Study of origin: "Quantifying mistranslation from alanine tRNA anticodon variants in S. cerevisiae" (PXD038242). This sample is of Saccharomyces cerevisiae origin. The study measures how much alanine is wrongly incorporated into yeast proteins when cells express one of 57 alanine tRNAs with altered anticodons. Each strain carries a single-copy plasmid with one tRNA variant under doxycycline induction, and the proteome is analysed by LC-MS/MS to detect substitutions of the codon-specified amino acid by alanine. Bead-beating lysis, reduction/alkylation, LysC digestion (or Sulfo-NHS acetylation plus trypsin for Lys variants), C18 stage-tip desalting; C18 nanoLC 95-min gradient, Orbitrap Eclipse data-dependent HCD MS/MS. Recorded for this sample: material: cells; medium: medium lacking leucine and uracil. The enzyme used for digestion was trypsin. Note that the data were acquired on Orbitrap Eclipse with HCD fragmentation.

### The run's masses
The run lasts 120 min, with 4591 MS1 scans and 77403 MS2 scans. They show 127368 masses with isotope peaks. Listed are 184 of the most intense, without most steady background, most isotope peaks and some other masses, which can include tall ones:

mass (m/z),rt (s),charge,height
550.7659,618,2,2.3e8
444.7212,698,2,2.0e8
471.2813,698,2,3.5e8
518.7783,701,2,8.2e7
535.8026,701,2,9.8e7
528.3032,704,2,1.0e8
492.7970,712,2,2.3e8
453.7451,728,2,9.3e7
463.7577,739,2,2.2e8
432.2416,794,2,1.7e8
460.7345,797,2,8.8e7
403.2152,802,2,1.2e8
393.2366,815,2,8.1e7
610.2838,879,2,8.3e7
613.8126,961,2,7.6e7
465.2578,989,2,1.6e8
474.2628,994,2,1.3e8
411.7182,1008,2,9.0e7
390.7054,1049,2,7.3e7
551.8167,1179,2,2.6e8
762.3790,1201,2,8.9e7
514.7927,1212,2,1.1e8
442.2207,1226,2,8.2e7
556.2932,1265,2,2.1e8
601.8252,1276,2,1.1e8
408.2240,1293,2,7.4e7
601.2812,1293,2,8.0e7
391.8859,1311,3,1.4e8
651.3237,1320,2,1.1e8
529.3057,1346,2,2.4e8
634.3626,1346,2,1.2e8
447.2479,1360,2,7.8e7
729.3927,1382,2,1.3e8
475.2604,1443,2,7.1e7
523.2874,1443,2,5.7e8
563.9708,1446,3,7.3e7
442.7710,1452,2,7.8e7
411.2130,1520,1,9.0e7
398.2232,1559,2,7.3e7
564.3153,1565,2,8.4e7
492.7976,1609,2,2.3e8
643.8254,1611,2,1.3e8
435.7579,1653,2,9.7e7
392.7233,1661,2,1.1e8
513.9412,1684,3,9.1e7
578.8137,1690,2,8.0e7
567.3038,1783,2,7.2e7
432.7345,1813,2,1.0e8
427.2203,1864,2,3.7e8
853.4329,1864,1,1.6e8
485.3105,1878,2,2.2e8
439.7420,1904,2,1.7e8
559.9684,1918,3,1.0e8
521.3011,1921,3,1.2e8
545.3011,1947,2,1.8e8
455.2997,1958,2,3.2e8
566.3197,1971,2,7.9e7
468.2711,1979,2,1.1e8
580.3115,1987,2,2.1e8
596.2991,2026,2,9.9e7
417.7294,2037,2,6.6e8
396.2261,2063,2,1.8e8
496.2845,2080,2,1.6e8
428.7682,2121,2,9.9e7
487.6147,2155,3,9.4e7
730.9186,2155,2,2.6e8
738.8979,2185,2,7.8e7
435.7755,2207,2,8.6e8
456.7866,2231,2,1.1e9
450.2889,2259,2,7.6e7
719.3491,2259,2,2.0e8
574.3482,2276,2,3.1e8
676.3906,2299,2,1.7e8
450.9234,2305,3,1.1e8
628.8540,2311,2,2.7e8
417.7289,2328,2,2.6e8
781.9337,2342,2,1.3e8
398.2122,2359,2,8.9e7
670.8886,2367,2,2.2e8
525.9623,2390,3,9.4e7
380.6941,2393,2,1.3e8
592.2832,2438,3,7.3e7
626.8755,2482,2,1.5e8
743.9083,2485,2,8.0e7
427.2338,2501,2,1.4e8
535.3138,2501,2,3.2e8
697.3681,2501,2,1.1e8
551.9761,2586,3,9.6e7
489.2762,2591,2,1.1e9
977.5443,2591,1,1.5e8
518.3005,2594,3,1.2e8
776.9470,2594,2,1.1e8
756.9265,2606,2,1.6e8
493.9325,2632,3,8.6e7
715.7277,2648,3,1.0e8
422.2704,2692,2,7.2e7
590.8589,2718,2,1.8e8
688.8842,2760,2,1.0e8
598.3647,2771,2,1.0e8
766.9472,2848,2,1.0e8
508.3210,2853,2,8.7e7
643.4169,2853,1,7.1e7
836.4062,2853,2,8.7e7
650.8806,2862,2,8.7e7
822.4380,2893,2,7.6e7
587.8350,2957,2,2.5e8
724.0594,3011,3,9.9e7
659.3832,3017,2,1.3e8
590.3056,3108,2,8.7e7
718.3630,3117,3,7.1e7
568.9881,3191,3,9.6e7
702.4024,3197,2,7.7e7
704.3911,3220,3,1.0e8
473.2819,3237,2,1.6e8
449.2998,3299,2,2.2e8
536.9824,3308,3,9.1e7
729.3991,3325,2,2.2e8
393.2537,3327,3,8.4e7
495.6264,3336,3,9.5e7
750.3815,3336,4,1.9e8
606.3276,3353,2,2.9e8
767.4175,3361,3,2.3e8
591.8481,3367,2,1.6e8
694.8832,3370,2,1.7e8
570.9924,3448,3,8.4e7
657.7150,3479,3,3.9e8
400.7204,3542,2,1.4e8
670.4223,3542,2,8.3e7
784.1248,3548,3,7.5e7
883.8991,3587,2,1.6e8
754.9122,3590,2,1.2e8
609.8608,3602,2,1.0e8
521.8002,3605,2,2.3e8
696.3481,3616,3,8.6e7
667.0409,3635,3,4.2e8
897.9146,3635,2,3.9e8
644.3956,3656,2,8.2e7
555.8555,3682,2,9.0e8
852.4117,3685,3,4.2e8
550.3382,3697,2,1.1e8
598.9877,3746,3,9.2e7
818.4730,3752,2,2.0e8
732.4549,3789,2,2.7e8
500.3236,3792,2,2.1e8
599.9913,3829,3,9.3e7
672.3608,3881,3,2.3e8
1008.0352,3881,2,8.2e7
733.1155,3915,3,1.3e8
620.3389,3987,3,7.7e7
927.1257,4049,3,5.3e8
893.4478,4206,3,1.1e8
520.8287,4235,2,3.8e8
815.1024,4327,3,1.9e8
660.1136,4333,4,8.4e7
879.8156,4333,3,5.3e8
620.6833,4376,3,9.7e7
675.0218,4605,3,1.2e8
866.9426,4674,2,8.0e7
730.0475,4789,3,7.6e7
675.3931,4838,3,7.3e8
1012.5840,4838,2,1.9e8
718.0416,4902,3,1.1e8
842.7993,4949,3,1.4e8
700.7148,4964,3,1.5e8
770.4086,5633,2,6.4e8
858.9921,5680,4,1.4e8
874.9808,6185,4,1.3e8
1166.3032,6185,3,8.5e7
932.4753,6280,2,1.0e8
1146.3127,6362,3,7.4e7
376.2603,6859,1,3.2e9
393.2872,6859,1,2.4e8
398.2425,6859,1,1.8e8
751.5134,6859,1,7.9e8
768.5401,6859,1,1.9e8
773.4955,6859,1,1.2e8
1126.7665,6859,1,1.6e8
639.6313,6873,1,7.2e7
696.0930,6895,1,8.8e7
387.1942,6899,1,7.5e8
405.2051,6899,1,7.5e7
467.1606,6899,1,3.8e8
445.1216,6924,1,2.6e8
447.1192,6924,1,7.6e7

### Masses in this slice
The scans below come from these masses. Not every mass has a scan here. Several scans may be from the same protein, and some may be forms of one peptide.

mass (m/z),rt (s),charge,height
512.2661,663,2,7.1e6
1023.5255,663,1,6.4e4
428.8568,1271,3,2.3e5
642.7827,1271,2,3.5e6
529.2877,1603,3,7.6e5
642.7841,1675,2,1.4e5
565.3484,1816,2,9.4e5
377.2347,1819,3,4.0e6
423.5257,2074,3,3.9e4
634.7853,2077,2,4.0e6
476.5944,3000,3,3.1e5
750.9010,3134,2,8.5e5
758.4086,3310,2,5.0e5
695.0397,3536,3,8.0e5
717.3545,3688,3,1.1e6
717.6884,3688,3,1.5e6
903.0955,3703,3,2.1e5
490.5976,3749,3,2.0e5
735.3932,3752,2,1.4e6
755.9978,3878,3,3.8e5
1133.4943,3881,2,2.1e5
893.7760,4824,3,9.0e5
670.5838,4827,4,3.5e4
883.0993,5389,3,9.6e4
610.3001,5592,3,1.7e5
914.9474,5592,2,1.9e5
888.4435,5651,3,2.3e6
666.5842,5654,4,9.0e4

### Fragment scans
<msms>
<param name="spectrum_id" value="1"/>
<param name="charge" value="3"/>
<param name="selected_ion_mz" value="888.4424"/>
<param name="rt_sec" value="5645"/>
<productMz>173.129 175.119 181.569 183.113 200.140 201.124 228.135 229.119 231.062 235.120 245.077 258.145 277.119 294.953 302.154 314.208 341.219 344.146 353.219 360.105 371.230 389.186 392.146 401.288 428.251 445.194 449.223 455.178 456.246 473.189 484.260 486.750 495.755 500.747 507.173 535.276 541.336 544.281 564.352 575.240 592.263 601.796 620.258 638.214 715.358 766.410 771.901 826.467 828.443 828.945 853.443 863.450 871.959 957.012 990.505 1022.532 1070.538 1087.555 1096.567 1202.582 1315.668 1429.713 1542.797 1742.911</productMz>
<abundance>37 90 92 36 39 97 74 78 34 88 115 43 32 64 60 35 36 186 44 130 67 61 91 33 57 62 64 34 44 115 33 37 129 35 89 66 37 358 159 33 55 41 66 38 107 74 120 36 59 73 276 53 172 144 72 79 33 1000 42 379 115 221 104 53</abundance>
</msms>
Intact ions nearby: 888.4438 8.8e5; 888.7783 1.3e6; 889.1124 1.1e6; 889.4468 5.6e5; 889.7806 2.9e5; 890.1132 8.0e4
Hits:
#1 LDDEFMK[Acetyl]SLLNIDPHSSDYLIR: high
Protein: Eukaryotic translation initiation factor 3 subunit C (NIP1, P32497)
Fragment assignments: 1087.56 -> y9 | 1202.58 -> y10 | 544.28 -> y9²⁺ | 853.44 -> y7 | 1429.71 -> y12 | 344.15 -> b3 | 871.96 -> y15²⁺ | 564.35 -> y4 | 957.01 -> y16²⁺ | 360.11 -> internal-DDE | 495.76 -> y8²⁺ | 771.90 -> y13²⁺ | 473.19 -> b4 | 245.08 -> internal-DE | 1315.67 -> y11 | 715.36 -> y12²⁺ | 1542.80 -> y13 | 201.12 -> a2 | 392.15 -> internal-DEF | 175.12 -> y1 | 507.17 -> internal-DDEF | 235.12 -> internal-PH | 1022.53 -> y17²⁺ | 229.12 -> b2 | 766.41 -> y6 | 228.14 -> internal-LN | 828.95 -> y14²⁺ M+1 | 990.51 -> y8 | 371.23 -> internal-K[Acetyl]SL | 535.28 -> y9-H2O²⁺ | 620.26 -> b5 | 449.22 -> internal-FMK[Acetyl] | 445.19 -> a4 | 389.19 -> internal-MK[Acetyl]S | 302.15 -> internal-MK[Acetyl] | 828.44 -> y14²⁺ | 428.25 -> internal-SLLN | 592.26 -> a5 | 1742.91 -> y15 | 863.45 -> y15-NH3²⁺ | 456.25 -> internal-LNID | 353.22 -> internal-K[Acetyl]SL-H2O | 258.15 -> internal-K[Acetyl]S | 601.80 -> y10²⁺ | 200.14 -> internal-LN-CO | 486.75 -> y8-H2O²⁺ | 341.22 -> internal-LLN | 314.21 -> internal-SLL | 455.18 -> b4-H2O | 231.06 -> internal-DD | 401.29 -> y3 | 1070.54 -> y9-NH3 | 277.12 -> internal-EF

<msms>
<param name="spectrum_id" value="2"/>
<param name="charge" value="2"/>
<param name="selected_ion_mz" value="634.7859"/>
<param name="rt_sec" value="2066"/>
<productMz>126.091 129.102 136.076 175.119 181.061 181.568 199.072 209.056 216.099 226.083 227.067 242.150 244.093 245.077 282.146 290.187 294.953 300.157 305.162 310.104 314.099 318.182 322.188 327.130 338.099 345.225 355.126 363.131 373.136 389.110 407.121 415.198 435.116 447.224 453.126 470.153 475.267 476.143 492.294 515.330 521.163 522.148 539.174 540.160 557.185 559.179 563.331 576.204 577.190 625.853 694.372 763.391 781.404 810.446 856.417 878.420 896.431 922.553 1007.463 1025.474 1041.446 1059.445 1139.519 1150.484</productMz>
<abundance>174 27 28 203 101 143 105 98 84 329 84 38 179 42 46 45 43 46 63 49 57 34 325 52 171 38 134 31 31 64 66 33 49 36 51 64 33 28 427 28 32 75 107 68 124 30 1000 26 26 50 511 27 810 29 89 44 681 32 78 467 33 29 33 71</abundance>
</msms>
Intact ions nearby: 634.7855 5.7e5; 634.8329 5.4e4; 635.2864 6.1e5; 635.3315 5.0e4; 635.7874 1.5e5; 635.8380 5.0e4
Hits:
#1 ENEDSMAK[Acetyl]FR: high
Protein: Eukaryotic translation initiation factor 3 subunit C (NIP1, P32497)
Fragment assignments: 563.33 -> y4 | 781.40 -> y6 | 896.43 -> y7 | 694.37 -> y5 | 1025.47 -> y8 | 492.29 -> y3 | 226.08 -> b2-H2O | 322.19 -> y2 | 175.12 -> y1 | 244.09 -> b2 | 126.09 -> immonium K(ac)-NH3 | 355.13 -> b3-H2O | 557.19 -> b5-H2O | 216.10 -> a2 | 227.07 -> b2-NH3 | 1007.46 -> y8-H2O | 470.15 -> b4-H2O | 305.16 -> y2-NH3 | 290.19 -> internal-K[Acetyl]F-CO | 878.42 -> y7-H2O | 245.08 -> internal-ED | 242.15 -> internal-AK[Acetyl] | 318.18 -> internal-K[Acetyl]F | 1139.52 -> y9 | 475.27 -> y3-NH3 | 373.14 -> b3 | 763.39 -> y6-H2O

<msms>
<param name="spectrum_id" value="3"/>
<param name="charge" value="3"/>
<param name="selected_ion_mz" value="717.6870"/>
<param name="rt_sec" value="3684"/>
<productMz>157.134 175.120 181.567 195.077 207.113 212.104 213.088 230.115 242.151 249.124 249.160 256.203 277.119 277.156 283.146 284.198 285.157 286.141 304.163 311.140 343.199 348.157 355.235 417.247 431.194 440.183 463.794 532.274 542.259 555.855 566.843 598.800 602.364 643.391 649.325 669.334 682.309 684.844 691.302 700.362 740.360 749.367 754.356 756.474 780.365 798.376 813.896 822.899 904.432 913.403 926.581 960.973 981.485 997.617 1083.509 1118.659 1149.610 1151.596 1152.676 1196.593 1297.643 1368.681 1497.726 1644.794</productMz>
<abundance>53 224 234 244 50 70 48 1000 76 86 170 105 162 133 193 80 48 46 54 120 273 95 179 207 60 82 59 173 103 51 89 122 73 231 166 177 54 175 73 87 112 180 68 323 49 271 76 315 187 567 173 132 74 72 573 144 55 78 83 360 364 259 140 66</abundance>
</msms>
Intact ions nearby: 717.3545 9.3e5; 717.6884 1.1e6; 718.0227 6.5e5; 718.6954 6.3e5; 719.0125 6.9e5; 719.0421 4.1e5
Hits:
#1 TQLYFEATLK[Acetyl]DEHDLER isolated at M+1: high
Protein: Eukaryotic translation initiation factor 3 subunit C (NIP1, P32497)
Fragment assignments: 230.12 -> b2 | 1083.51 -> y8 | 913.40 -> y7 | 1297.64 -> y10 | 1196.59 -> y9 | 822.90 -> y13²⁺ | 343.20 -> b3 | 798.38 -> y6 | 1368.68 -> y11 | 175.12 -> y1 | 417.25 -> y3 | 283.15 -> internal-YF-CO | 904.43 -> y14²⁺ | 749.37 -> y12²⁺ | 669.33 -> y5 | 684.84 -> y11²⁺ | 532.27 -> y4 | 249.16 -> internal-LY-CO | 649.33 -> y10²⁺ | 277.12 -> internal-FE | 1497.73 -> y12 | 277.16 -> internal-LY | 960.97 -> y15²⁺ | 598.80 -> y9²⁺ | 311.14 -> internal-YF | 740.36 -> y12-H2O²⁺ | 256.20 -> internal-LK[Acetyl]-CO | 542.26 -> y8²⁺ | 348.16 -> internal-FEA | 249.12 -> internal-FE-CO | 440.18 -> internal-YFE | 284.20 -> internal-LK[Acetyl] | 242.15 -> internal-QL | 813.90 -> y13-H2O²⁺ | 212.10 -> b2-H2O | 1644.79 -> y13 | 304.16 -> y2 | 780.37 -> y6-H2O | 213.09 -> b2-NH3 | 286.14 -> internal-K[Acetyl]D

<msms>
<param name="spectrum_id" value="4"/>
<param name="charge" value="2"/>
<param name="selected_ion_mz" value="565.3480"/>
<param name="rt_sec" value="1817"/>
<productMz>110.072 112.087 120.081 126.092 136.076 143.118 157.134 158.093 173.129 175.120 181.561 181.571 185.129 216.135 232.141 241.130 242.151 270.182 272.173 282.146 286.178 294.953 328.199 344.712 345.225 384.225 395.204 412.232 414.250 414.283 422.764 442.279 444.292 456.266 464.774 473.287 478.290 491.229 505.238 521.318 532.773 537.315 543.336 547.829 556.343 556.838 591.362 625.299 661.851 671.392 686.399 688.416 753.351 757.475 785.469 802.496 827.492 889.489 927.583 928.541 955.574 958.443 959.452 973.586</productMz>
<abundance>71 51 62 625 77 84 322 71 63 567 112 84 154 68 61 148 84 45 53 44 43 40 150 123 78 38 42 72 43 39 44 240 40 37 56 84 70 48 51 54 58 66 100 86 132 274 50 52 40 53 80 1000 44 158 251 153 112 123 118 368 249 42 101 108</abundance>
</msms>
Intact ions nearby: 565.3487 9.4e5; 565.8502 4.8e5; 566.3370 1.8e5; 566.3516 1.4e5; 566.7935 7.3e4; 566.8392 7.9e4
Hits:
#1 ALTRPFVK[Acetyl]R: high
Protein: Eukaryotic translation initiation factor 3 subunit C (NIP1, P32497)
Fragment assignments: 688.42 -> y5 | 126.09 -> immonium K(ac)-NH3 | 175.12 -> y1 | 928.54 -> y7-NH3 | 157.13 -> a2 | 556.84 -> p-NH3²⁺ | 785.47 -> b7 | 955.57 -> b8 | 442.28 -> b4 | 757.48 -> a7 | 185.13 -> b2 | 328.20 -> y2-NH3 | 556.34 -> p-H2O²⁺ | 344.71 -> y5²⁺ | 927.58 -> a8 | 827.49 -> y6-NH3 | 473.29 -> y7²⁺ | 143.12 -> immonium K(ac) | 686.40 -> b6 | 345.23 -> y2 | 158.09 -> y1-NH3 | 478.29 -> b8²⁺ | 120.08 -> immonium F | 464.77 -> y7-NH3²⁺ | 521.32 -> b5-H2O | 671.39 -> y5-NH3 | 112.09 -> immonium R-NH3 | 591.36 -> y4 | 270.18 -> internal-VK[Acetyl] | 422.76 -> y6²⁺ | 414.25 -> y6-NH3²⁺ | 286.18 -> b3 | 444.29 -> y3 | 414.28 -> a4

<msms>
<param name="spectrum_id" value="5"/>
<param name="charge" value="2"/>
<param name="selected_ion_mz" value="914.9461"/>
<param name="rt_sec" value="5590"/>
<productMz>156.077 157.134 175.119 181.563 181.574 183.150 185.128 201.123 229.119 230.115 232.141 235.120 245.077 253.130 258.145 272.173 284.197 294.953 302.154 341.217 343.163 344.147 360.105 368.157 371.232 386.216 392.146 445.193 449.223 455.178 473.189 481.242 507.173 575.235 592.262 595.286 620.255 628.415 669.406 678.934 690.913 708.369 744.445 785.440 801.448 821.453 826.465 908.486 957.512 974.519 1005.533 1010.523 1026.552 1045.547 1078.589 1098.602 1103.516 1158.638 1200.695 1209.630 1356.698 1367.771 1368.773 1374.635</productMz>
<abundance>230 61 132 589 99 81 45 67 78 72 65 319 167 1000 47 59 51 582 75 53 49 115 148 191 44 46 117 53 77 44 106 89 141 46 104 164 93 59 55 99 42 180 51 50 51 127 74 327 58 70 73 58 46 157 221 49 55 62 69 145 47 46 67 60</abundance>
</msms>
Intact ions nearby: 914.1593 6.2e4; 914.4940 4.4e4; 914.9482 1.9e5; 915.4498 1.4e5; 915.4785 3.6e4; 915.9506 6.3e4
Compared with scan 1, the neutral mass is about 834.43 Da lighter. Shared peaks include that scan's b2, b3, b4 and b5. Moved by the same mass: scan 1's y8 to 156.08 (y1 here), y9 to 253.13 (y2 here), y10 to 368.16 (y3 here), y11 to 481.24 (y4 here), y12 to 595.29 (y5 here).
Hits:
#1 LDDEFMK[Acetyl]SLLNIDPH: high
Protein: Eukaryotic translation initiation factor 3 subunit C (NIP1, P32497)
Fragment assignments: 253.13 -> y2 | 908.49 -> y8 | 235.12 -> y2-H2O | 156.08 -> y1 | 1078.59 -> y9 | 368.16 -> y3 | 708.37 -> y6 | 245.08 -> internal-DE | 595.29 -> y5 | 360.11 -> internal-DDE | 1209.63 -> y10 | 507.17 -> internal-DDEF | 821.45 -> y7 | 392.15 -> internal-DEF | 344.15 -> b3 | 473.19 -> b4 | 592.26 -> a5 | 620.26 -> b5 | 481.24 -> y4 | 229.12 -> b2 | 449.22 -> internal-FMK[Acetyl] | 302.15 -> internal-MK[Acetyl] | 201.12 -> a2 | 1103.52 -> b9-H2O | 445.19 -> a4 | 341.22 -> internal-LLN | 343.16 -> internal-NID | 258.15 -> internal-K[Acetyl]S | 1356.70 -> y11 | 371.23 -> internal-K[Acetyl]SL | 455.18 -> b4-H2O

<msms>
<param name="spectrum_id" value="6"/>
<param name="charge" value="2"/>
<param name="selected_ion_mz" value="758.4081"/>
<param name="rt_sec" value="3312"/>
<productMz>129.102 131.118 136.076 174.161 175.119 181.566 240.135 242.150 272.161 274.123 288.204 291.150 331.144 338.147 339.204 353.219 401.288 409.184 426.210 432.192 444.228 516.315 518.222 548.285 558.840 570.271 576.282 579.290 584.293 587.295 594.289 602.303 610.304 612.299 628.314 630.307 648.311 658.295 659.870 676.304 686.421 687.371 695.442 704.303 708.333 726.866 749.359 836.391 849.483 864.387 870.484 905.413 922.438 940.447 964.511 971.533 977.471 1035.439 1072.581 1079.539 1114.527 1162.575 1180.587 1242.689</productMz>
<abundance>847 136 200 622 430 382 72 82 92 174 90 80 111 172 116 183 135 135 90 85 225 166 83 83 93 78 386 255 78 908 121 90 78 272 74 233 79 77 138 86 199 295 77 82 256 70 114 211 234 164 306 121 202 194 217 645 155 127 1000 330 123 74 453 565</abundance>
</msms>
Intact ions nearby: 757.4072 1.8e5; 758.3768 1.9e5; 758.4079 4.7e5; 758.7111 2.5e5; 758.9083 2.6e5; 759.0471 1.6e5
Hits:
#1 LC[Carbamidomethyl]K[Acetyl]TTIK[Acetyl]PWER: fairly high
Protein: Vacuolar amino acid transporter 1 (AVT1, P47082)
Fragment assignments: 1072.58 -> y8 | 587.30 -> y4 | 971.53 -> y7 | 1242.69 -> y9 | 175.12 -> y1 | 870.48 -> y6 | 444.23 -> b3 | 274.12 -> b2 | 432.19 -> internal-C[Carbamidomethyl]K[Acetyl]T | 570.27 -> y4-NH3 | 628.31 -> b5-H2O

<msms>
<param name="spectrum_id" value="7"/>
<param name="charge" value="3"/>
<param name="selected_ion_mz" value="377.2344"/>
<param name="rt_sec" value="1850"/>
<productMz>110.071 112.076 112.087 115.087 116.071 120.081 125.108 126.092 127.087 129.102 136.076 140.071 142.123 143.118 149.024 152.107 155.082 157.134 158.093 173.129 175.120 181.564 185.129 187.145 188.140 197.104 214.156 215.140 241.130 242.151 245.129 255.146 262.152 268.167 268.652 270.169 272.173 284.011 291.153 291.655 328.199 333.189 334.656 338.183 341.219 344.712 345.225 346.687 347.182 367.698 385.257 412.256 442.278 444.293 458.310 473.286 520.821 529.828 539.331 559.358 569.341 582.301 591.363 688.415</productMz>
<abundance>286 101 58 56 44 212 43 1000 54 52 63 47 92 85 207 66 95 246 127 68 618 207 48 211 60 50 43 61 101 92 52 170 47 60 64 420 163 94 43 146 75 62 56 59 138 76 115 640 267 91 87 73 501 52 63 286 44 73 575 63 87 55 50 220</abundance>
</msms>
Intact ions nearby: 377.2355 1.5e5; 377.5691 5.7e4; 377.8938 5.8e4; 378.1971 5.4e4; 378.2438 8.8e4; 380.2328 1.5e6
Same neutral mass as scan 4, at another charge. The peaks in common include that scan's b4, y1, y2, y3, y4, y5, y5²⁺ and y7²⁺.
Hits:
#1 ALTRPFVK[Acetyl]R: high
Protein: Eukaryotic translation initiation factor 3 subunit C (NIP1, P32497)
Fragment assignments: 126.09 -> immonium K(ac)-NH3 | 175.12 -> y1 | 539.33 -> b5 | 442.28 -> b4 | 270.17 -> b5²⁺ | 473.29 -> y7²⁺ | 157.13 -> a2 | 688.42 -> y5 | 120.08 -> immonium F | 158.09 -> y1-NH3 | 345.23 -> y2 | 143.12 -> immonium K(ac) | 344.71 -> y5²⁺ | 328.20 -> y2-NH3 | 529.83 -> y8²⁺ | 268.17 -> b3-H2O | 112.09 -> immonium R-NH3 | 444.29 -> y3 | 591.36 -> y4 | 185.13 -> b2 | 520.82 -> y8-H2O²⁺

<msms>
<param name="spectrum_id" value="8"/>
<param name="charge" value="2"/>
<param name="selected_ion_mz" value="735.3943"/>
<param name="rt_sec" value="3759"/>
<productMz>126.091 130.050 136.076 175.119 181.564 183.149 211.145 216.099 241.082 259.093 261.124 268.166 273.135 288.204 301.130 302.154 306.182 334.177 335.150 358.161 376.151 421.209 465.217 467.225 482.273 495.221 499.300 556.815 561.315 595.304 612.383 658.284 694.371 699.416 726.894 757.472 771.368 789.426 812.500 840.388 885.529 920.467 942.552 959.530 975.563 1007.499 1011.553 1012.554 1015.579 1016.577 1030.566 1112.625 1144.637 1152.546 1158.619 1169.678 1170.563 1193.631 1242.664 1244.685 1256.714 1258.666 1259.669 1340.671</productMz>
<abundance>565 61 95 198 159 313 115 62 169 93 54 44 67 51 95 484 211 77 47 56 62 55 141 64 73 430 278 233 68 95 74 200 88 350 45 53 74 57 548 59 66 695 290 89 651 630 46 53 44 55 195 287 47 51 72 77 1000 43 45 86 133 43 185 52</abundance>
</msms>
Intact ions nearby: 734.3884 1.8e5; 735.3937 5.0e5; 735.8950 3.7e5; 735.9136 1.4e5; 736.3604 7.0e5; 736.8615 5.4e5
Hits:
#1 [Acetyl]-SEVHYISIPLNR: fairly high
Protein: Vacuolar amino acid transporter 1 (AVT1, P47082)
Fragment assignments: 975.56 -> y8 | 812.50 -> y7 | 495.22 -> b4 | 699.42 -> y6 | 1112.63 -> y9 | 499.30 -> y4 | 556.82 -> y9²⁺ | 658.28 -> b5 | 175.12 -> y1 | 241.08 -> b2-H2O | 136.08 -> immonium Y | 259.09 -> b2 | 771.37 -> b6 | 612.38 -> y5 | 482.27 -> y4-NH3 | 467.23 -> a4 | 130.05 -> b1 | 840.39 -> b7-H2O | 358.16 -> b3

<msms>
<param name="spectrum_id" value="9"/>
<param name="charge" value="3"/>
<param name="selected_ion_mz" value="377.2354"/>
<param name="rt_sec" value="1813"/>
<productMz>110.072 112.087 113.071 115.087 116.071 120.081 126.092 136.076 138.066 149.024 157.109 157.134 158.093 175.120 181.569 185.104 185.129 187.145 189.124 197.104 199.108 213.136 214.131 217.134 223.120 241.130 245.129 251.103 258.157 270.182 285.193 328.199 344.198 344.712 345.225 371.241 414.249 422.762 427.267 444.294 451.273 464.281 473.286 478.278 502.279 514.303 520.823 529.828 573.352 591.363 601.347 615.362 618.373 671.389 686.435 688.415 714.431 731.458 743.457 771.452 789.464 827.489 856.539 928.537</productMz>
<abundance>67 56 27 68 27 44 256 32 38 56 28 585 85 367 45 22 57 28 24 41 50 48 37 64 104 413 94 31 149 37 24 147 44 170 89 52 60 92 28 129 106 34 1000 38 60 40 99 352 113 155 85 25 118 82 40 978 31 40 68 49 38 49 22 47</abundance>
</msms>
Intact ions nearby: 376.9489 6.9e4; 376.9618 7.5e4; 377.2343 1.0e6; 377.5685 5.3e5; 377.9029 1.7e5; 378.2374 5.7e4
Same neutral mass as scan 4, at another charge and at about the same time. Shared peaks include scan 4's y1, y2, y3, y4, y5, y5²⁺, y6²⁺ and y7²⁺.
Hits:
#1 ALTRPFVK[Acetyl]R: high
Protein: Eukaryotic translation initiation factor 3 subunit C (NIP1, P32497)
Fragment assignments: 473.29 -> y7²⁺ | 688.42 -> y5 | 157.13 -> a2 | 175.12 -> y1 | 529.83 -> y8²⁺ | 126.09 -> immonium K(ac)-NH3 | 344.71 -> y5²⁺ | 591.36 -> y4 | 258.16 -> internal-TR | 328.20 -> y2-NH3 | 444.29 -> y3 | 573.35 -> y4-H2O | 520.82 -> y8-H2O²⁺ | 245.13 -> internal-PF | 422.76 -> y6²⁺ | 345.23 -> y2 | 158.09 -> y1-NH3 | 671.39 -> y5-NH3 | 217.13 -> internal-PF-CO | 502.28 -> internal-TRPF | 414.25 -> y6-NH3²⁺ | 185.13 -> b2 | 112.09 -> immonium R-NH3 | 371.24 -> internal-LTR | 827.49 -> y6-NH3 | 928.54 -> y7-NH3 | 120.08 -> immonium F | 344.20 -> internal-PFV | 514.30 -> internal-PFVK[Acetyl] | 270.18 -> internal-VK[Acetyl] | 464.28 -> y7-H2O²⁺ | 427.27 -> y3-NH3 | 157.11 -> y1-H2O

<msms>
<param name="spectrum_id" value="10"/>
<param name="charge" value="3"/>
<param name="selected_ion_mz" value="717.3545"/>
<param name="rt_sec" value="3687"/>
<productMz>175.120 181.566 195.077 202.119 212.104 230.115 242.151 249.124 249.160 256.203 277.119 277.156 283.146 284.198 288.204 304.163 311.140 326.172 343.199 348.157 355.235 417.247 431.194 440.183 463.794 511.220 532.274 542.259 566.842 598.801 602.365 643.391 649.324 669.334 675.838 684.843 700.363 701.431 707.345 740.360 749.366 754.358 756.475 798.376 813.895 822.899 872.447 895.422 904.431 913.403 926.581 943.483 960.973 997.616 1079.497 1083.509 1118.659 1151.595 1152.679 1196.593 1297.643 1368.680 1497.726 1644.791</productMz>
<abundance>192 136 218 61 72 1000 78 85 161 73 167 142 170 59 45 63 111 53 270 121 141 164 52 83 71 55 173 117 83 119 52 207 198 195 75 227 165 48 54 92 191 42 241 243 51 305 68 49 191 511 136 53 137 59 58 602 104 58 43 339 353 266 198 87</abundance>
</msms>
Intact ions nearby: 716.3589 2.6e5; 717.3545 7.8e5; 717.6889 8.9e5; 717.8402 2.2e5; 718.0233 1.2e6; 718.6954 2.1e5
Hits:
#1 TQLYFEATLK[Acetyl]DEHDLER: high
Protein: Eukaryotic translation initiation factor 3 subunit C (NIP1, P32497)
Fragment assignments: 230.12 -> b2 | 1083.51 -> y8 | 913.40 -> y7 | 1297.64 -> y10 | 1196.59 -> y9 | 822.90 -> y13²⁺ | 343.20 -> b3 | 1368.68 -> y11 | 798.38 -> y6 | 684.84 -> y11²⁺ | 649.32 -> y10²⁺ | 1497.73 -> y12 | 669.33 -> y5 | 175.12 -> y1 | 904.43 -> y14²⁺ | 749.37 -> y12²⁺ | 532.27 -> y4 | 283.15 -> internal-YF-CO | 277.12 -> internal-FE | 417.25 -> y3 | 249.16 -> internal-LY-CO | 277.16 -> internal-LY | 960.97 -> y15²⁺ | 348.16 -> internal-FEA | 598.80 -> y9²⁺ | 542.26 -> y8²⁺ | 311.14 -> internal-YF | 740.36 -> y12-H2O²⁺ | 1644.79 -> y13 | 249.12 -> internal-FE-CO | 440.18 -> internal-YFE | 242.15 -> internal-QL | 675.84 -> y11-H2O²⁺ | 256.20 -> internal-LK[Acetyl]-CO | 212.10 -> b2-H2O | 304.16 -> y2 | 202.12 -> a2 | 284.20 -> internal-LK[Acetyl] | 511.22 -> internal-YFEA | 326.17 -> b3-NH3 | 813.90 -> y13-H2O²⁺ | 895.42 -> y14-H2O²⁺

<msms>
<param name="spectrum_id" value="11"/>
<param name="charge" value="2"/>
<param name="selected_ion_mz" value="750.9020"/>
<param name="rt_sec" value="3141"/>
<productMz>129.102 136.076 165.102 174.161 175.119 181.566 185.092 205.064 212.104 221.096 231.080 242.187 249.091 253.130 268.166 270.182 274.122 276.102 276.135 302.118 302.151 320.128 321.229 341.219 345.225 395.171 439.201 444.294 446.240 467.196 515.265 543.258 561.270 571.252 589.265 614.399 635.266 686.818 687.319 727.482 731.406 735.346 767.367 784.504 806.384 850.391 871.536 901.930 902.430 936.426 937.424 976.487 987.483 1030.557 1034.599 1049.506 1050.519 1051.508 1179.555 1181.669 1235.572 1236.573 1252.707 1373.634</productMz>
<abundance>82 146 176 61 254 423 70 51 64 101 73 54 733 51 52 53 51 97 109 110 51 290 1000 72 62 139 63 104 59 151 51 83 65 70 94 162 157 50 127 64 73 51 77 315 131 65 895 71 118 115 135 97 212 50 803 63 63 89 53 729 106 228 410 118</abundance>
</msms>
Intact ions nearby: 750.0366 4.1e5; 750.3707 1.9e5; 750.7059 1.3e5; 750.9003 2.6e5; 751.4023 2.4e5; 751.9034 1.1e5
Hits:
#1 M[Oxidation]TAFYSGIK[Acetyl]VK[Acetyl]R: fairly high
Protein: Eukaryotic translation initiation factor 3 subunit C (NIP1, P32497)
Fragment assignments: 871.54 -> y7 | 1034.60 -> y8 | 249.09 -> b2 | 1181.67 -> y9 | 1252.71 -> y10 | 784.50 -> y6 | 320.13 -> b3 | 175.12 -> y1 | 614.40 -> y4 | 467.20 -> b4 | 136.08 -> immonium Y | 302.12 -> b3-H2O | 444.29 -> y3 | 221.10 -> a2 | 231.08 -> b2-H2O | 341.22 -> internal-GIK[Acetyl] | 185.09 -> b2-CH4SO | 727.48 -> y5 | 439.20 -> a4 | 345.23 -> y2 | 242.19 -> internal-K[Acetyl]V-CO | 270.18 -> internal-K[Acetyl]V

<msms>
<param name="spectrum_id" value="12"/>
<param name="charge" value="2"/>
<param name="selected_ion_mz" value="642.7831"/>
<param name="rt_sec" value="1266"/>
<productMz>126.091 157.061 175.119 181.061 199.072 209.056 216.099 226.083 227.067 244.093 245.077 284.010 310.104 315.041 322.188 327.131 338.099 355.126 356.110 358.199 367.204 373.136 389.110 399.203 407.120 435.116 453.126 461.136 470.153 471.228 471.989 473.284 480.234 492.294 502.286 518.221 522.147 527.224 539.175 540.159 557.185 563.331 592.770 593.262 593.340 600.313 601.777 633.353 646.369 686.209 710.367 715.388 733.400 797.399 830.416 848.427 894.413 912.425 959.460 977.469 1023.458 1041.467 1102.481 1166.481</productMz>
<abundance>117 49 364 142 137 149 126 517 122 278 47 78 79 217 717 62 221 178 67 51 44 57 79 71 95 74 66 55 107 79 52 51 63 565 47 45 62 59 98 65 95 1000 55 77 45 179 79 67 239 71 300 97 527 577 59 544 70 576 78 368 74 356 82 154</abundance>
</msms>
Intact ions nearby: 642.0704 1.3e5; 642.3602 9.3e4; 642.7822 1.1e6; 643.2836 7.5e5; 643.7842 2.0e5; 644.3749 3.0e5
Compared with scan 2, the neutral mass is about 15.99 Da heavier. Shared peaks include that scan's b2, b3, y1, y2, y3 and y4. Shifted by that mass: scan 2's y5 to 710.37, y6 to 797.40, y7 to 912.43, y8 to 1041.47.
Hits:
#1 ENEDSM[Oxidation]AK[Acetyl]FR: high
Protein: Eukaryotic translation initiation factor 3 subunit C (NIP1, P32497)
Fragment assignments: 563.33 -> y4 | 322.19 -> y2 | 797.40 -> y6 | 912.43 -> y7 | 492.29 -> y3 | 848.43 -> y7-CH4SO | 733.40 -> y6-CH4SO | 226.08 -> b2-H2O | 977.47 -> y8-CH4SO | 175.12 -> y1 | 1041.47 -> y8 | 710.37 -> y5 | 244.09 -> b2 | 646.37 -> y5-CH4SO | 355.13 -> b3-H2O | 216.10 -> a2 | 227.07 -> b2-NH3 | 126.09 -> immonium K(ac)-NH3 | 470.15 -> b4-H2O | 557.19 -> b5-H2O | 1023.46 -> y8-H2O | 399.20 -> y6²⁺ | 894.41 -> y7-H2O | 356.11 -> b3-NH3 | 373.14 -> b3 | 245.08 -> internal-ED | 367.20 -> y6-CH4SO²⁺

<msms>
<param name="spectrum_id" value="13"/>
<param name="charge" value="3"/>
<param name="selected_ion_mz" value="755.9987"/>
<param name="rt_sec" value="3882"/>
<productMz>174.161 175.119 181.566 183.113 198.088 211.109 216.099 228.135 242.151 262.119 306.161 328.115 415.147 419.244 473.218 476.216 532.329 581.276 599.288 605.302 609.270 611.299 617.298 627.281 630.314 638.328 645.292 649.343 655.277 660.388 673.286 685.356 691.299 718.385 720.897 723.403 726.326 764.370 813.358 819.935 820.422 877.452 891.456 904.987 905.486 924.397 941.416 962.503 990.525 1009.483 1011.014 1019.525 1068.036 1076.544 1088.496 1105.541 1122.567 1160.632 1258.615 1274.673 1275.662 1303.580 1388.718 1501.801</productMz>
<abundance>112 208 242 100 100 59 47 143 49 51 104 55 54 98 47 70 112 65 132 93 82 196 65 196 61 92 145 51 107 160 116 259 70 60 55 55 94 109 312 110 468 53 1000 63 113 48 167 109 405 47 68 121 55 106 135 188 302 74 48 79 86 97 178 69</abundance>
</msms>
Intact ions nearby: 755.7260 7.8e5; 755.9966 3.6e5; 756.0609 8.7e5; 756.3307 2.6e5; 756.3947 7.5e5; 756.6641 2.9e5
Hits:
#1 GSAFSPDDSVSQFQSDGFMTR: fairly high
Protein: Vacuolar amino acid transporter 1 (AVT1, P47082)
Fragment assignments: 813.36 -> y7 | 175.12 -> y1 | 611.30 -> y5 | 941.42 -> y8 | 1088.50 -> y9 | 198.09 -> b3-H2O | 1303.58 -> y11 | 726.33 -> y6 | 924.40 -> y8-NH3 | 216.10 -> b3

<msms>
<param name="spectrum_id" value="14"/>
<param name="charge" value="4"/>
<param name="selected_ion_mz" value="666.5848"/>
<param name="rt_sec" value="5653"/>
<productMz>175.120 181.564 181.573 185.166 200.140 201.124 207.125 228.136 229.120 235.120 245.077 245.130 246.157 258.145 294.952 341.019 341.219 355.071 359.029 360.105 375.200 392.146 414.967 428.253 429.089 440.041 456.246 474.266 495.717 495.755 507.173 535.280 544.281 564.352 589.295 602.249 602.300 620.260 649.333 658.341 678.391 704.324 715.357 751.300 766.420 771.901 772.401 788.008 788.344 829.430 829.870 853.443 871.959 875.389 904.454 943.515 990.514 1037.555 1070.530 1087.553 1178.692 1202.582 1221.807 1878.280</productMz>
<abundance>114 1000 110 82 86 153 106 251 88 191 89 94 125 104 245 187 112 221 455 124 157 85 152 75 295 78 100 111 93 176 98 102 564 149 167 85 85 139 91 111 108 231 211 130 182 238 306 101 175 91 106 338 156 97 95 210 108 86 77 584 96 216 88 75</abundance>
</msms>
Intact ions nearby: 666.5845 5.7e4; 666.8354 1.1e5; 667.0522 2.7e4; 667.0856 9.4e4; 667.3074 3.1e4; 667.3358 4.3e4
Same neutral mass as scan 1, in a different charge state and at about the same time. Recurring here: that scan's y7, y8²⁺, y9, y9²⁺, y10, y12²⁺, y13²⁺ and y15²⁺.
Hits:
#1 LDDEFMK[Acetyl]SLLNIDPHSSDYLIR: high
Protein: Eukaryotic translation initiation factor 3 subunit C (NIP1, P32497)
Fragment assignments: 1087.55 -> y9 | 544.28 -> y9²⁺ | 853.44 -> y7 | 772.40 -> y13²⁺ M+1 | 771.90 -> y13²⁺ | 1202.58 -> y10 | 715.36 -> y12²⁺ | 495.76 -> y8²⁺ | 375.20 -> y6-NH3²⁺ | 871.96 -> y15²⁺ | 201.12 -> a2 | 564.35 -> y4 | 620.26 -> b5 | 751.30 -> b6 | 360.11 -> internal-DDE | 175.12 -> y1 | 341.22 -> internal-LLN | 658.34 -> y11²⁺ | 535.28 -> y9-H2O²⁺ | 456.25 -> internal-LNID | 507.17 -> internal-DDEF | 495.72 -> b8-H2O²⁺ | 649.33 -> y11-H2O²⁺ | 229.12 -> b2 | 602.25 -> b5-H2O | 392.15 -> internal-DEF | 1070.53 -> y9-NH3 | 428.25 -> internal-SLLN

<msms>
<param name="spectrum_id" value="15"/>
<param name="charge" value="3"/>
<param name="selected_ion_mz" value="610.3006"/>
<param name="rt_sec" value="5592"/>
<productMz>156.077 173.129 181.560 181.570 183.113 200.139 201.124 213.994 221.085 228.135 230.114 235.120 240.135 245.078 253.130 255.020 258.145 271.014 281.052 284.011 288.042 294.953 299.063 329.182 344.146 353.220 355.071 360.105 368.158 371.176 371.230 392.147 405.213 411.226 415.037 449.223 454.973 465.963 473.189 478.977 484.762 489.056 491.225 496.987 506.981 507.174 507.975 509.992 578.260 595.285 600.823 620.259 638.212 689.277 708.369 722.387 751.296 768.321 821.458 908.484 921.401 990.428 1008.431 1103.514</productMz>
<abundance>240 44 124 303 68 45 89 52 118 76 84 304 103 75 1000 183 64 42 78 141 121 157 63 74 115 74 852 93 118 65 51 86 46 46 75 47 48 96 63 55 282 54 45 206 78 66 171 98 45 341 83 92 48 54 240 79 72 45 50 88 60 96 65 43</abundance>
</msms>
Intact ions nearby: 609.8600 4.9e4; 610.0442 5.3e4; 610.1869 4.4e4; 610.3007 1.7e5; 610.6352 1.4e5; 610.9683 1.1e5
Same neutral mass as scan 5, at another charge and at about the same time. The peaks in common include that scan's b5, y1, y2, y3, y5, y6, y7 and y8.
Hits:
#1 LDDEFMK[Acetyl]SLLNIDPH: high
Protein: Eukaryotic translation initiation factor 3 subunit C (NIP1, P32497)
Fragment assignments: 253.13 -> y2 | 595.29 -> y5 | 235.12 -> y2-H2O | 156.08 -> y1 | 708.37 -> y6 | 368.16 -> y3 | 344.15 -> b3 | 990.43 -> b8-H2O | 360.11 -> internal-DDE | 620.26 -> b5 | 201.12 -> a2 | 908.48 -> y8 | 392.15 -> internal-DEF | 353.22 -> internal-K[Acetyl]SL-H2O | 751.30 -> b6 | 507.17 -> internal-DDEF | 1008.43 -> b8 | 473.19 -> b4 | 921.40 -> b7 | 371.23 -> internal-K[Acetyl]SL | 821.46 -> y7 | 449.22 -> internal-FMK[Acetyl] | 411.23 -> y7²⁺ | 578.26 -> y5-NH3 | 1103.51 -> b9-H2O

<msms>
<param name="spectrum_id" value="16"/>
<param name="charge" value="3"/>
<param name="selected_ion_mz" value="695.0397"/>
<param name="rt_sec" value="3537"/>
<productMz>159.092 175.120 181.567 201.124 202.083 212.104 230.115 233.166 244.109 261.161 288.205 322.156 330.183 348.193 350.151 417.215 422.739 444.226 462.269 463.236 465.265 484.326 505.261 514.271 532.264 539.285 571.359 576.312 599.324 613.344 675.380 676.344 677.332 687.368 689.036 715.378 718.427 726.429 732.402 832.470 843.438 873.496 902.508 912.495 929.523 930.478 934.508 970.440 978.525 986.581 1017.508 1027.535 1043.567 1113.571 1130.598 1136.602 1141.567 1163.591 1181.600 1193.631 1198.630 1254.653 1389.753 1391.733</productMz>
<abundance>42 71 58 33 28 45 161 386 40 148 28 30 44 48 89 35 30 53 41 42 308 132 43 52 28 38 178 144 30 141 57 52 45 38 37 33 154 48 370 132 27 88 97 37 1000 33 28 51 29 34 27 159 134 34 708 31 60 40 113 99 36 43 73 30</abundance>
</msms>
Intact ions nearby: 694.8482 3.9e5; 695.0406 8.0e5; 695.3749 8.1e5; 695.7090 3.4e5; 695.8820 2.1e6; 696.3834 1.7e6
Hits:
#1 QSILDHPVGSFK[Acetyl]GVNSLSR: high
Protein: Vacuolar amino acid transporter 1 (AVT1, P47082)
Fragment assignments: 732.40 -> y7 | 576.31 -> y5 | 1181.60 -> b11 | 1193.63 -> y11 | 902.51 -> y8 | 1389.75 -> y13 | 175.12 -> y1 | 675.38 -> y6 | 677.33 -> b6-NH3 | 462.27 -> y4 | 1163.59 -> b11-H2O | 539.29 -> b5-H2O | 689.04 -> p-H2O³⁺ | 930.48 -> b9-NH3 | 715.38 -> y7-NH3 | 1136.60 -> y10 | 934.51 -> y17²⁺ | 1017.51 -> b10-NH3
Further peaks fit a co-eluting peptide: SADQLFIPNNIR, charge 2, m/z 694.37; its peaks: 288.21 -> y2 | 613.34 -> y5 | 726.43 -> y6 | 873.50 -> y7 | 986.58 -> y8

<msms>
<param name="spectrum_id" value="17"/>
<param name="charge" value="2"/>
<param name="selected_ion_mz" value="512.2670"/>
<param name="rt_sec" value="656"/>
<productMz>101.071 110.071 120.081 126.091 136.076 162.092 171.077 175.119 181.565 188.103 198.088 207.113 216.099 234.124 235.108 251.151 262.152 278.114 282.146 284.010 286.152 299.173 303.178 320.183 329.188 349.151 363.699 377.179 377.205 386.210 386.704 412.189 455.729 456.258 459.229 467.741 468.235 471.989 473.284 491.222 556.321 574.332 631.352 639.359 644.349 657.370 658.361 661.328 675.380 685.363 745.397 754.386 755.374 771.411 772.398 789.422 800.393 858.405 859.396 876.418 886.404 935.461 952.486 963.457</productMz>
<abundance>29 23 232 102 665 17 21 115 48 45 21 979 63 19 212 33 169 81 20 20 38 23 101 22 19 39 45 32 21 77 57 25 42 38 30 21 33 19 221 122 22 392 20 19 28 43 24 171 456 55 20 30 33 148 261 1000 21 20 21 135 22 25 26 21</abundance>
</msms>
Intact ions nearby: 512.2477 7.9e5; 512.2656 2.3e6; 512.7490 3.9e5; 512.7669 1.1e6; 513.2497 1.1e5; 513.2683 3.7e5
Hits:
#1 AYNTTK[Acetyl]QR: high
Protein: Eukaryotic translation initiation factor 3 subunit C (NIP1, P32497)
Fragment assignments: 789.42 -> y6 | 207.11 -> a2 | 136.08 -> immonium Y | 675.38 -> y5 | 574.33 -> y4 | 772.40 -> y6-NH3 | 473.28 -> y3 | 235.11 -> b2 | 771.41 -> y6-H2O | 175.12 -> y1 | 126.09 -> immonium K(ac)-NH3 | 303.18 -> y2 | 278.11 -> internal-YN | 386.21 -> y6-H2O²⁺ | 216.10 -> internal-NT | 386.70 -> y6-NH3²⁺ | 188.10 -> internal-NT-CO | 657.37 -> y5-H2O | 349.15 -> b3 | 286.15 -> y2-NH3 | 456.26 -> y3-NH3 | 468.24 -> y7-NH3²⁺ | 101.07 -> immonium Q | 952.49 -> y7 | 935.46 -> y7-NH3 | 299.17 -> internal-K[Acetyl]Q | 556.32 -> y4-H2O | 467.74 -> y7-H2O²⁺ | 198.09 -> internal-NT-H2O | 329.19 -> y5-H2O²⁺

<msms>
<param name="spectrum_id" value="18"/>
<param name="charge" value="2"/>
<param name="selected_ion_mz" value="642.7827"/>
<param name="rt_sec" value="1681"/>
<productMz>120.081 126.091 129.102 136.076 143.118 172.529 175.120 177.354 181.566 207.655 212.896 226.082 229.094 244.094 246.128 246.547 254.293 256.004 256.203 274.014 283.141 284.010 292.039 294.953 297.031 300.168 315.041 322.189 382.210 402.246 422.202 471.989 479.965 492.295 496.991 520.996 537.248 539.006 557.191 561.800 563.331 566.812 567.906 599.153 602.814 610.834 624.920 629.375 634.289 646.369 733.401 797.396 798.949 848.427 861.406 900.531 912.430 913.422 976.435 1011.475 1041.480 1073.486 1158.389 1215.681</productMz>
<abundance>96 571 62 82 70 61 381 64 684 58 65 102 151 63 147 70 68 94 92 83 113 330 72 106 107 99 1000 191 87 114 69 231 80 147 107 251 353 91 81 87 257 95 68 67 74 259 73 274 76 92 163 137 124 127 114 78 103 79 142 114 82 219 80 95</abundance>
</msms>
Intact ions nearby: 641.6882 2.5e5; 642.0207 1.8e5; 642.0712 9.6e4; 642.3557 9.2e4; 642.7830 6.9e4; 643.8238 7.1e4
Same precursor as scan 12, but 7 min later. Recurring here: that scan's b2, y1, y2, y3, y4, y6, y7 and y8.
Hits:
#1 ENEDSM[Oxidation]AK[Acetyl]FR: high
Protein: Eukaryotic translation initiation factor 3 subunit C (NIP1, P32497)
Fragment assignments: 126.09 -> immonium K(ac)-NH3 | 175.12 -> y1 | 563.33 -> y4 | 322.19 -> y2 | 733.40 -> y6-CH4SO | 492.30 -> y3 | 797.40 -> y6 | 848.43 -> y7-CH4SO | 912.43 -> y7 | 226.08 -> b2-H2O | 120.08 -> immonium F | 646.37 -> y5-CH4SO | 1041.48 -> y8 | 557.19 -> b5-H2O | 143.12 -> immonium K(ac) | 244.09 -> b2

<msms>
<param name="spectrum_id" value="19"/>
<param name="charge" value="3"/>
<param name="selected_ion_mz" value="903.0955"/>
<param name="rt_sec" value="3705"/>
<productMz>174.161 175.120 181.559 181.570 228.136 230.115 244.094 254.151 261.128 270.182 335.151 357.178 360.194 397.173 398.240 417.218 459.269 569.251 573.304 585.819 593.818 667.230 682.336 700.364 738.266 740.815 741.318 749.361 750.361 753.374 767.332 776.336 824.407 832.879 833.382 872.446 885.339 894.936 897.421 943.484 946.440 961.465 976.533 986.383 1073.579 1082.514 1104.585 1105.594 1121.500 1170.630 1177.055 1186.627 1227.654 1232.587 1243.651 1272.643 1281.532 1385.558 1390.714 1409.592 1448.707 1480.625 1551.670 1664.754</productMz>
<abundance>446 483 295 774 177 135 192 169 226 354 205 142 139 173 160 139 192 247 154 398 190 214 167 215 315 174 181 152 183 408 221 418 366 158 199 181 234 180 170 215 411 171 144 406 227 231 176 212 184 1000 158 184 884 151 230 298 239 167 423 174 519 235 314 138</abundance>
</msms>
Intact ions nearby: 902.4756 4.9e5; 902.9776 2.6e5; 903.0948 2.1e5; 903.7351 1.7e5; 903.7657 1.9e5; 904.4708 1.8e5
Hits:
#1 QDLGMTK[Acetyl]GK[Acetyl]IAAQC[Carbamidomethyl]C[Carbamidomethyl]HAALSC[Carbamidomethyl]FR: fairly high
Protein: Peptidyl-tRNA hydrolase 2 (PTH2, P34222)
Fragment assignments: 1227.65 -> b11 | 175.12 -> y1 | 776.34 -> y13²⁺ | 946.44 -> y16²⁺ | 753.37 -> y6 | 824.41 -> y7 | 1551.67 -> y13 | 569.25 -> y4 | 1281.53 -> y10 | 1480.63 -> y12 | 767.33 -> y13-H2O²⁺ | 833.38 -> y14²⁺ M+1 | 244.09 -> b2 | 1121.50 -> y9 | 741.32 -> y12²⁺ M+1 | 1409.59 -> y11 | 740.82 -> y12²⁺ | 397.17 -> b4-NH3 | 961.47 -> y8 | 897.42 -> p-NH3³⁺ | 682.34 -> y5 | 398.24 -> internal-K[Acetyl]GK[Acetyl] | 832.88 -> y14²⁺ | 1232.59 -> y21²⁺ | 357.18 -> b3 | 1664.75 -> y14

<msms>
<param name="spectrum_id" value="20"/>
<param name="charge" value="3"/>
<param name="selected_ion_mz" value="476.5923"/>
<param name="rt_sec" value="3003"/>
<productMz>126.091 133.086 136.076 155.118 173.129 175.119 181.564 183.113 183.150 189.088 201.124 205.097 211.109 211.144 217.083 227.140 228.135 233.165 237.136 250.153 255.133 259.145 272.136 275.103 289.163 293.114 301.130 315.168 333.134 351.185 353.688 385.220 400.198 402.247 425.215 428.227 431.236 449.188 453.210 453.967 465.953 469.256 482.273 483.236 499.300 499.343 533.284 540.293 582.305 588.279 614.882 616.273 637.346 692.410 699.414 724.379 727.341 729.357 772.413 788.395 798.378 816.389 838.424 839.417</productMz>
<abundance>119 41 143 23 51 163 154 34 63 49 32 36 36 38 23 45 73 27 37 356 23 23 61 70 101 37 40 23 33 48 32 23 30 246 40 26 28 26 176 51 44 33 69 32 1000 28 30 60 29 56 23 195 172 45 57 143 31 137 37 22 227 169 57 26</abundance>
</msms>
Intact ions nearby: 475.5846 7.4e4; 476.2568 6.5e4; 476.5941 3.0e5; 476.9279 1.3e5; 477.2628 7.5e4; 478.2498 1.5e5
Against scan 8, the neutral mass is about 42.02 Da lighter. Shared peaks include scan 8's y1, y4 and y6. Shifted by that mass: that scan's b4 to 453.21, b5 to 616.27, b6 to 729.36.
Hits:
#1 SEVHYISIPLNR: fairly high
Protein: Vacuolar amino acid transporter 1 (AVT1, P47082)
Fragment assignments: 499.30 -> y4 | 250.15 -> y4²⁺ | 402.25 -> y3 | 798.38 -> b7-H2O | 616.27 -> b5 | 453.21 -> b4 | 816.39 -> b7 | 175.12 -> y1 | 136.08 -> immonium Y | 729.36 -> b6 | 289.16 -> y2 | 228.14 -> internal-LN | 482.27 -> y4-NH3 | 183.15 -> internal-IP-CO | 272.14 -> y2-NH3 | 699.41 -> y6 | 588.28 -> a5 | 173.13 -> internal-IS-CO | 189.09 -> a2 | 301.13 -> internal-HY | 425.22 -> a4 | 211.14 -> internal-IP | 237.14 -> internal-VH | 183.11 -> internal-IS-H2O | 201.12 -> internal-IS | 400.20 -> internal-VHY | 217.08 -> b2 | 385.22 -> y3-NH3 | 788.40 -> a7

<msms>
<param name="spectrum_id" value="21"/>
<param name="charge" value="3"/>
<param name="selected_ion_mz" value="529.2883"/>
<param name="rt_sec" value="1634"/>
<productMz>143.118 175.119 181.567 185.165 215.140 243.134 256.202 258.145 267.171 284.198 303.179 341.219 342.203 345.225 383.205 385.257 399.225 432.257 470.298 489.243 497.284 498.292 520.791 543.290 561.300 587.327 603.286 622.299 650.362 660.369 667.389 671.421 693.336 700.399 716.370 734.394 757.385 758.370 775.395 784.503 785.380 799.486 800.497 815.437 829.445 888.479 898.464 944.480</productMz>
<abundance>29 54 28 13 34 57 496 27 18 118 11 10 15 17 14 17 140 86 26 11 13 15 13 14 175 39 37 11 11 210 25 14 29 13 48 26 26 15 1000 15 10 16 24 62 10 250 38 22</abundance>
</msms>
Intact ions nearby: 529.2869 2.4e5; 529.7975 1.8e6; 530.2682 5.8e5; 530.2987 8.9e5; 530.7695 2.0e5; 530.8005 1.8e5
Hits: no confident match

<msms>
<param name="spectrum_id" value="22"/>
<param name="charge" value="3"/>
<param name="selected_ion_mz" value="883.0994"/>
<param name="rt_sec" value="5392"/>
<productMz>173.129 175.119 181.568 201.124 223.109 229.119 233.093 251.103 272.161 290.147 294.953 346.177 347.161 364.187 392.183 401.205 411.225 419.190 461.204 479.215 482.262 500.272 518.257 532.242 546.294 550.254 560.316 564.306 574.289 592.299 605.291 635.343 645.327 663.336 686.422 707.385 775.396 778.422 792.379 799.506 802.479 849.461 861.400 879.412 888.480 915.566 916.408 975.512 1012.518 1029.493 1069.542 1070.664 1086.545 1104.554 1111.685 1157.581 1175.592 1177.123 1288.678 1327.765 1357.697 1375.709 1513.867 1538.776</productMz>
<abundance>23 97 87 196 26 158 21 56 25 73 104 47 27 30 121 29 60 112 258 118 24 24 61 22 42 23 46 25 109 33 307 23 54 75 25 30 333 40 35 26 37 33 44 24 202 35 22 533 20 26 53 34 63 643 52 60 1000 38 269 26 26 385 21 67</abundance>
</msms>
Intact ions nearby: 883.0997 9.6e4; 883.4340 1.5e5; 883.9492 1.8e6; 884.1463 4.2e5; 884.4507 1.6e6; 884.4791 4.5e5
Hits:
#1 C[Carbamidomethyl]LDTDPTLISYADLGYAAFGTK[Acetyl]GR: fairly high
Protein: Vacuolar amino acid transporter 1 (AVT1, P47082)
Fragment assignments: 175.12 -> y1 | 1069.54 -> y10 | 560.32 -> y5 | 778.42 -> y7 | 849.46 -> y8 | 707.39 -> y6 | 1029.49 -> b9 | 916.41 -> b8 | 1012.52 -> y9

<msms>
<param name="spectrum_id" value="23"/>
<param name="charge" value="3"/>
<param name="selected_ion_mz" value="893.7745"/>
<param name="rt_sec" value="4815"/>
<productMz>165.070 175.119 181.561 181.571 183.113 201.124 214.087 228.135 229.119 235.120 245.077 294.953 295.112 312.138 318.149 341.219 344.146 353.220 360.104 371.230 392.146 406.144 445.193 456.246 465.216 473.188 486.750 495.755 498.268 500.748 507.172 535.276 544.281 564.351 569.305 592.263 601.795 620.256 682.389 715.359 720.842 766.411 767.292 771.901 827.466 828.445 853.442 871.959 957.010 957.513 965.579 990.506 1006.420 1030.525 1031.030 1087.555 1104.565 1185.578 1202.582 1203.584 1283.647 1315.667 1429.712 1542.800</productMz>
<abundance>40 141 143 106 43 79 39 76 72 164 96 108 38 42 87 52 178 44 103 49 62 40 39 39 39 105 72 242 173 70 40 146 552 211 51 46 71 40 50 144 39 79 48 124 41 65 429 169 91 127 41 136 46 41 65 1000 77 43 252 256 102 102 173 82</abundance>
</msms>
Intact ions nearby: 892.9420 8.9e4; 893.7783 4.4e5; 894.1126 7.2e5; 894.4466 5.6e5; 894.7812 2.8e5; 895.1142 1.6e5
Relative to scan 14, this peptide measures about 15.99 Da heavier. The peaks in common include that scan's y7, y8²⁺, y9, y9²⁺, y10, y12²⁺, y13²⁺ and y15²⁺. Moved by the same mass: that scan's b6 to 767.29.
Hits:
#1 LDDEFM[Oxidation]K[Acetyl]SLLNIDPHSSDYLIR: high
Protein: Eukaryotic translation initiation factor 3 subunit C (NIP1, P32497)
Fragment assignments: 1087.56 -> y9 | 544.28 -> y9²⁺ | 853.44 -> y7 | 1203.58 -> y10 M+1 | 1202.58 -> y10 | 495.76 -> y8²⁺ | 564.35 -> y4 | 344.15 -> b3 | 1429.71 -> y12 | 871.96 -> y15²⁺ | 235.12 -> internal-PH | 535.28 -> y9-H2O²⁺ | 715.36 -> y12²⁺ | 175.12 -> y1 | 990.51 -> y8 | 957.51 -> y16²⁺ M+1 | 771.90 -> y13²⁺ | 473.19 -> b4 | 360.10 -> internal-DDE | 1315.67 -> y11 | 245.08 -> internal-DE | 957.01 -> y16²⁺ | 318.15 -> internal-M[Oxidation]K[Acetyl] | 1542.80 -> y13 | 201.12 -> a2 | 766.41 -> y6 | 228.14 -> internal-LN | 229.12 -> b2 | 486.75 -> y8-H2O²⁺ | 601.80 -> y10²⁺ | 828.45 -> y14²⁺ | 1031.03 -> y17²⁺ M+1 | 392.15 -> internal-DEF | 341.22 -> internal-LLN | 371.23 -> internal-K[Acetyl]SL | 767.29 -> b6 | 592.26 -> a5 | 1006.42 -> b8-H2O | 353.22 -> internal-K[Acetyl]SL-H2O | 1030.53 -> y17²⁺ | 620.26 -> b5 | 507.17 -> internal-DDEF | 445.19 -> a4 | 465.22 -> internal-FM[Oxidation]K[Acetyl] | 456.25 -> internal-LNID | 295.11 -> internal-FM[Oxidation]

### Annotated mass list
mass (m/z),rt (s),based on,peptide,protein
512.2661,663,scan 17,AYNTTK[Acetyl]QR,NIP1
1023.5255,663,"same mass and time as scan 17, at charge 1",AYNTTK[Acetyl]QR,NIP1
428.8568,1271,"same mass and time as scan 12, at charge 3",ENEDSM[Oxidation]AK[Acetyl]FR,NIP1
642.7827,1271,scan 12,ENEDSM[Oxidation]AK[Acetyl]FR,NIP1
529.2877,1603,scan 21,unknown,-
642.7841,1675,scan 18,ENEDSM[Oxidation]AK[Acetyl]FR,NIP1
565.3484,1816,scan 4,ALTRPFVK[Acetyl]R,NIP1
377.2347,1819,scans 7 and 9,ALTRPFVK[Acetyl]R,NIP1
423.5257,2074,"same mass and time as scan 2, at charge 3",ENEDSMAK[Acetyl]FR,NIP1
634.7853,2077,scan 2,ENEDSMAK[Acetyl]FR,NIP1
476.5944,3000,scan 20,SEVHYISIPLNR,AVT1
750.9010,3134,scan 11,M[Oxidation]TAFYSGIK[Acetyl]VK[Acetyl]R,NIP1
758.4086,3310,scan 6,LC[Carbamidomethyl]K[Acetyl]TTIK[Acetyl]PWER,AVT1
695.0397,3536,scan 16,QSILDHPVGSFK[Acetyl]GVNSLSR,AVT1
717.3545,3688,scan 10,TQLYFEATLK[Acetyl]DEHDLER,NIP1
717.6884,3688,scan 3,TQLYFEATLK[Acetyl]DEHDLER isolated at M+1,NIP1
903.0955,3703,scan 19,QDLGMTK[Acetyl]GK[Acetyl]IAAQC[Carbamidomethyl]C[Carbamidomethyl]HAALSC[Carbamidomethyl]FR,PTH2
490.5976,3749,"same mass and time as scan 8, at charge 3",[Acetyl]-SEVHYISIPLNR,AVT1
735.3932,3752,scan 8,[Acetyl]-SEVHYISIPLNR,AVT1
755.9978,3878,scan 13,GSAFSPDDSVSQFQSDGFMTR,AVT1
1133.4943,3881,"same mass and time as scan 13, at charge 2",GSAFSPDDSVSQFQSDGFMTR,AVT1
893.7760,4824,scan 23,LDDEFM[Oxidation]K[Acetyl]SLLNIDPHSSDYLIR,NIP1
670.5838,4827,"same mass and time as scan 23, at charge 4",LDDEFM[Oxidation]K[Acetyl]SLLNIDPHSSDYLIR,NIP1
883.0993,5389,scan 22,C[Carbamidomethyl]LDTDPTLISYADLGYAAFGTK[Acetyl]GR,AVT1
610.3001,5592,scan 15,LDDEFMK[Acetyl]SLLNIDPH,NIP1
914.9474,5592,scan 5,LDDEFMK[Acetyl]SLLNIDPH,NIP1
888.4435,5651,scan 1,LDDEFMK[Acetyl]SLLNIDPHSSDYLIR,NIP1
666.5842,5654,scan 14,LDDEFMK[Acetyl]SLLNIDPHSSDYLIR,NIP1

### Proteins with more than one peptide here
- Scans 1, 2, 3, 4, 5, 7, 9, 10, 11, 12, 14, 15, 17, 18 and 23: 7 peptides of Eukaryotic translation initiation factor 3 subunit C (NIP1, P32497). These scans cover residues 194-201, 208-217, 376-397, 411-436 and 633-644 of its 812 residues.
- Scans 6, 8, 13, 16, 20 and 22: 5 peptides of Vacuolar amino acid transporter 1 (AVT1, P47082). These scans cover residues 15-47, 49-67, 262-285 and 568-578 of its 602 residues.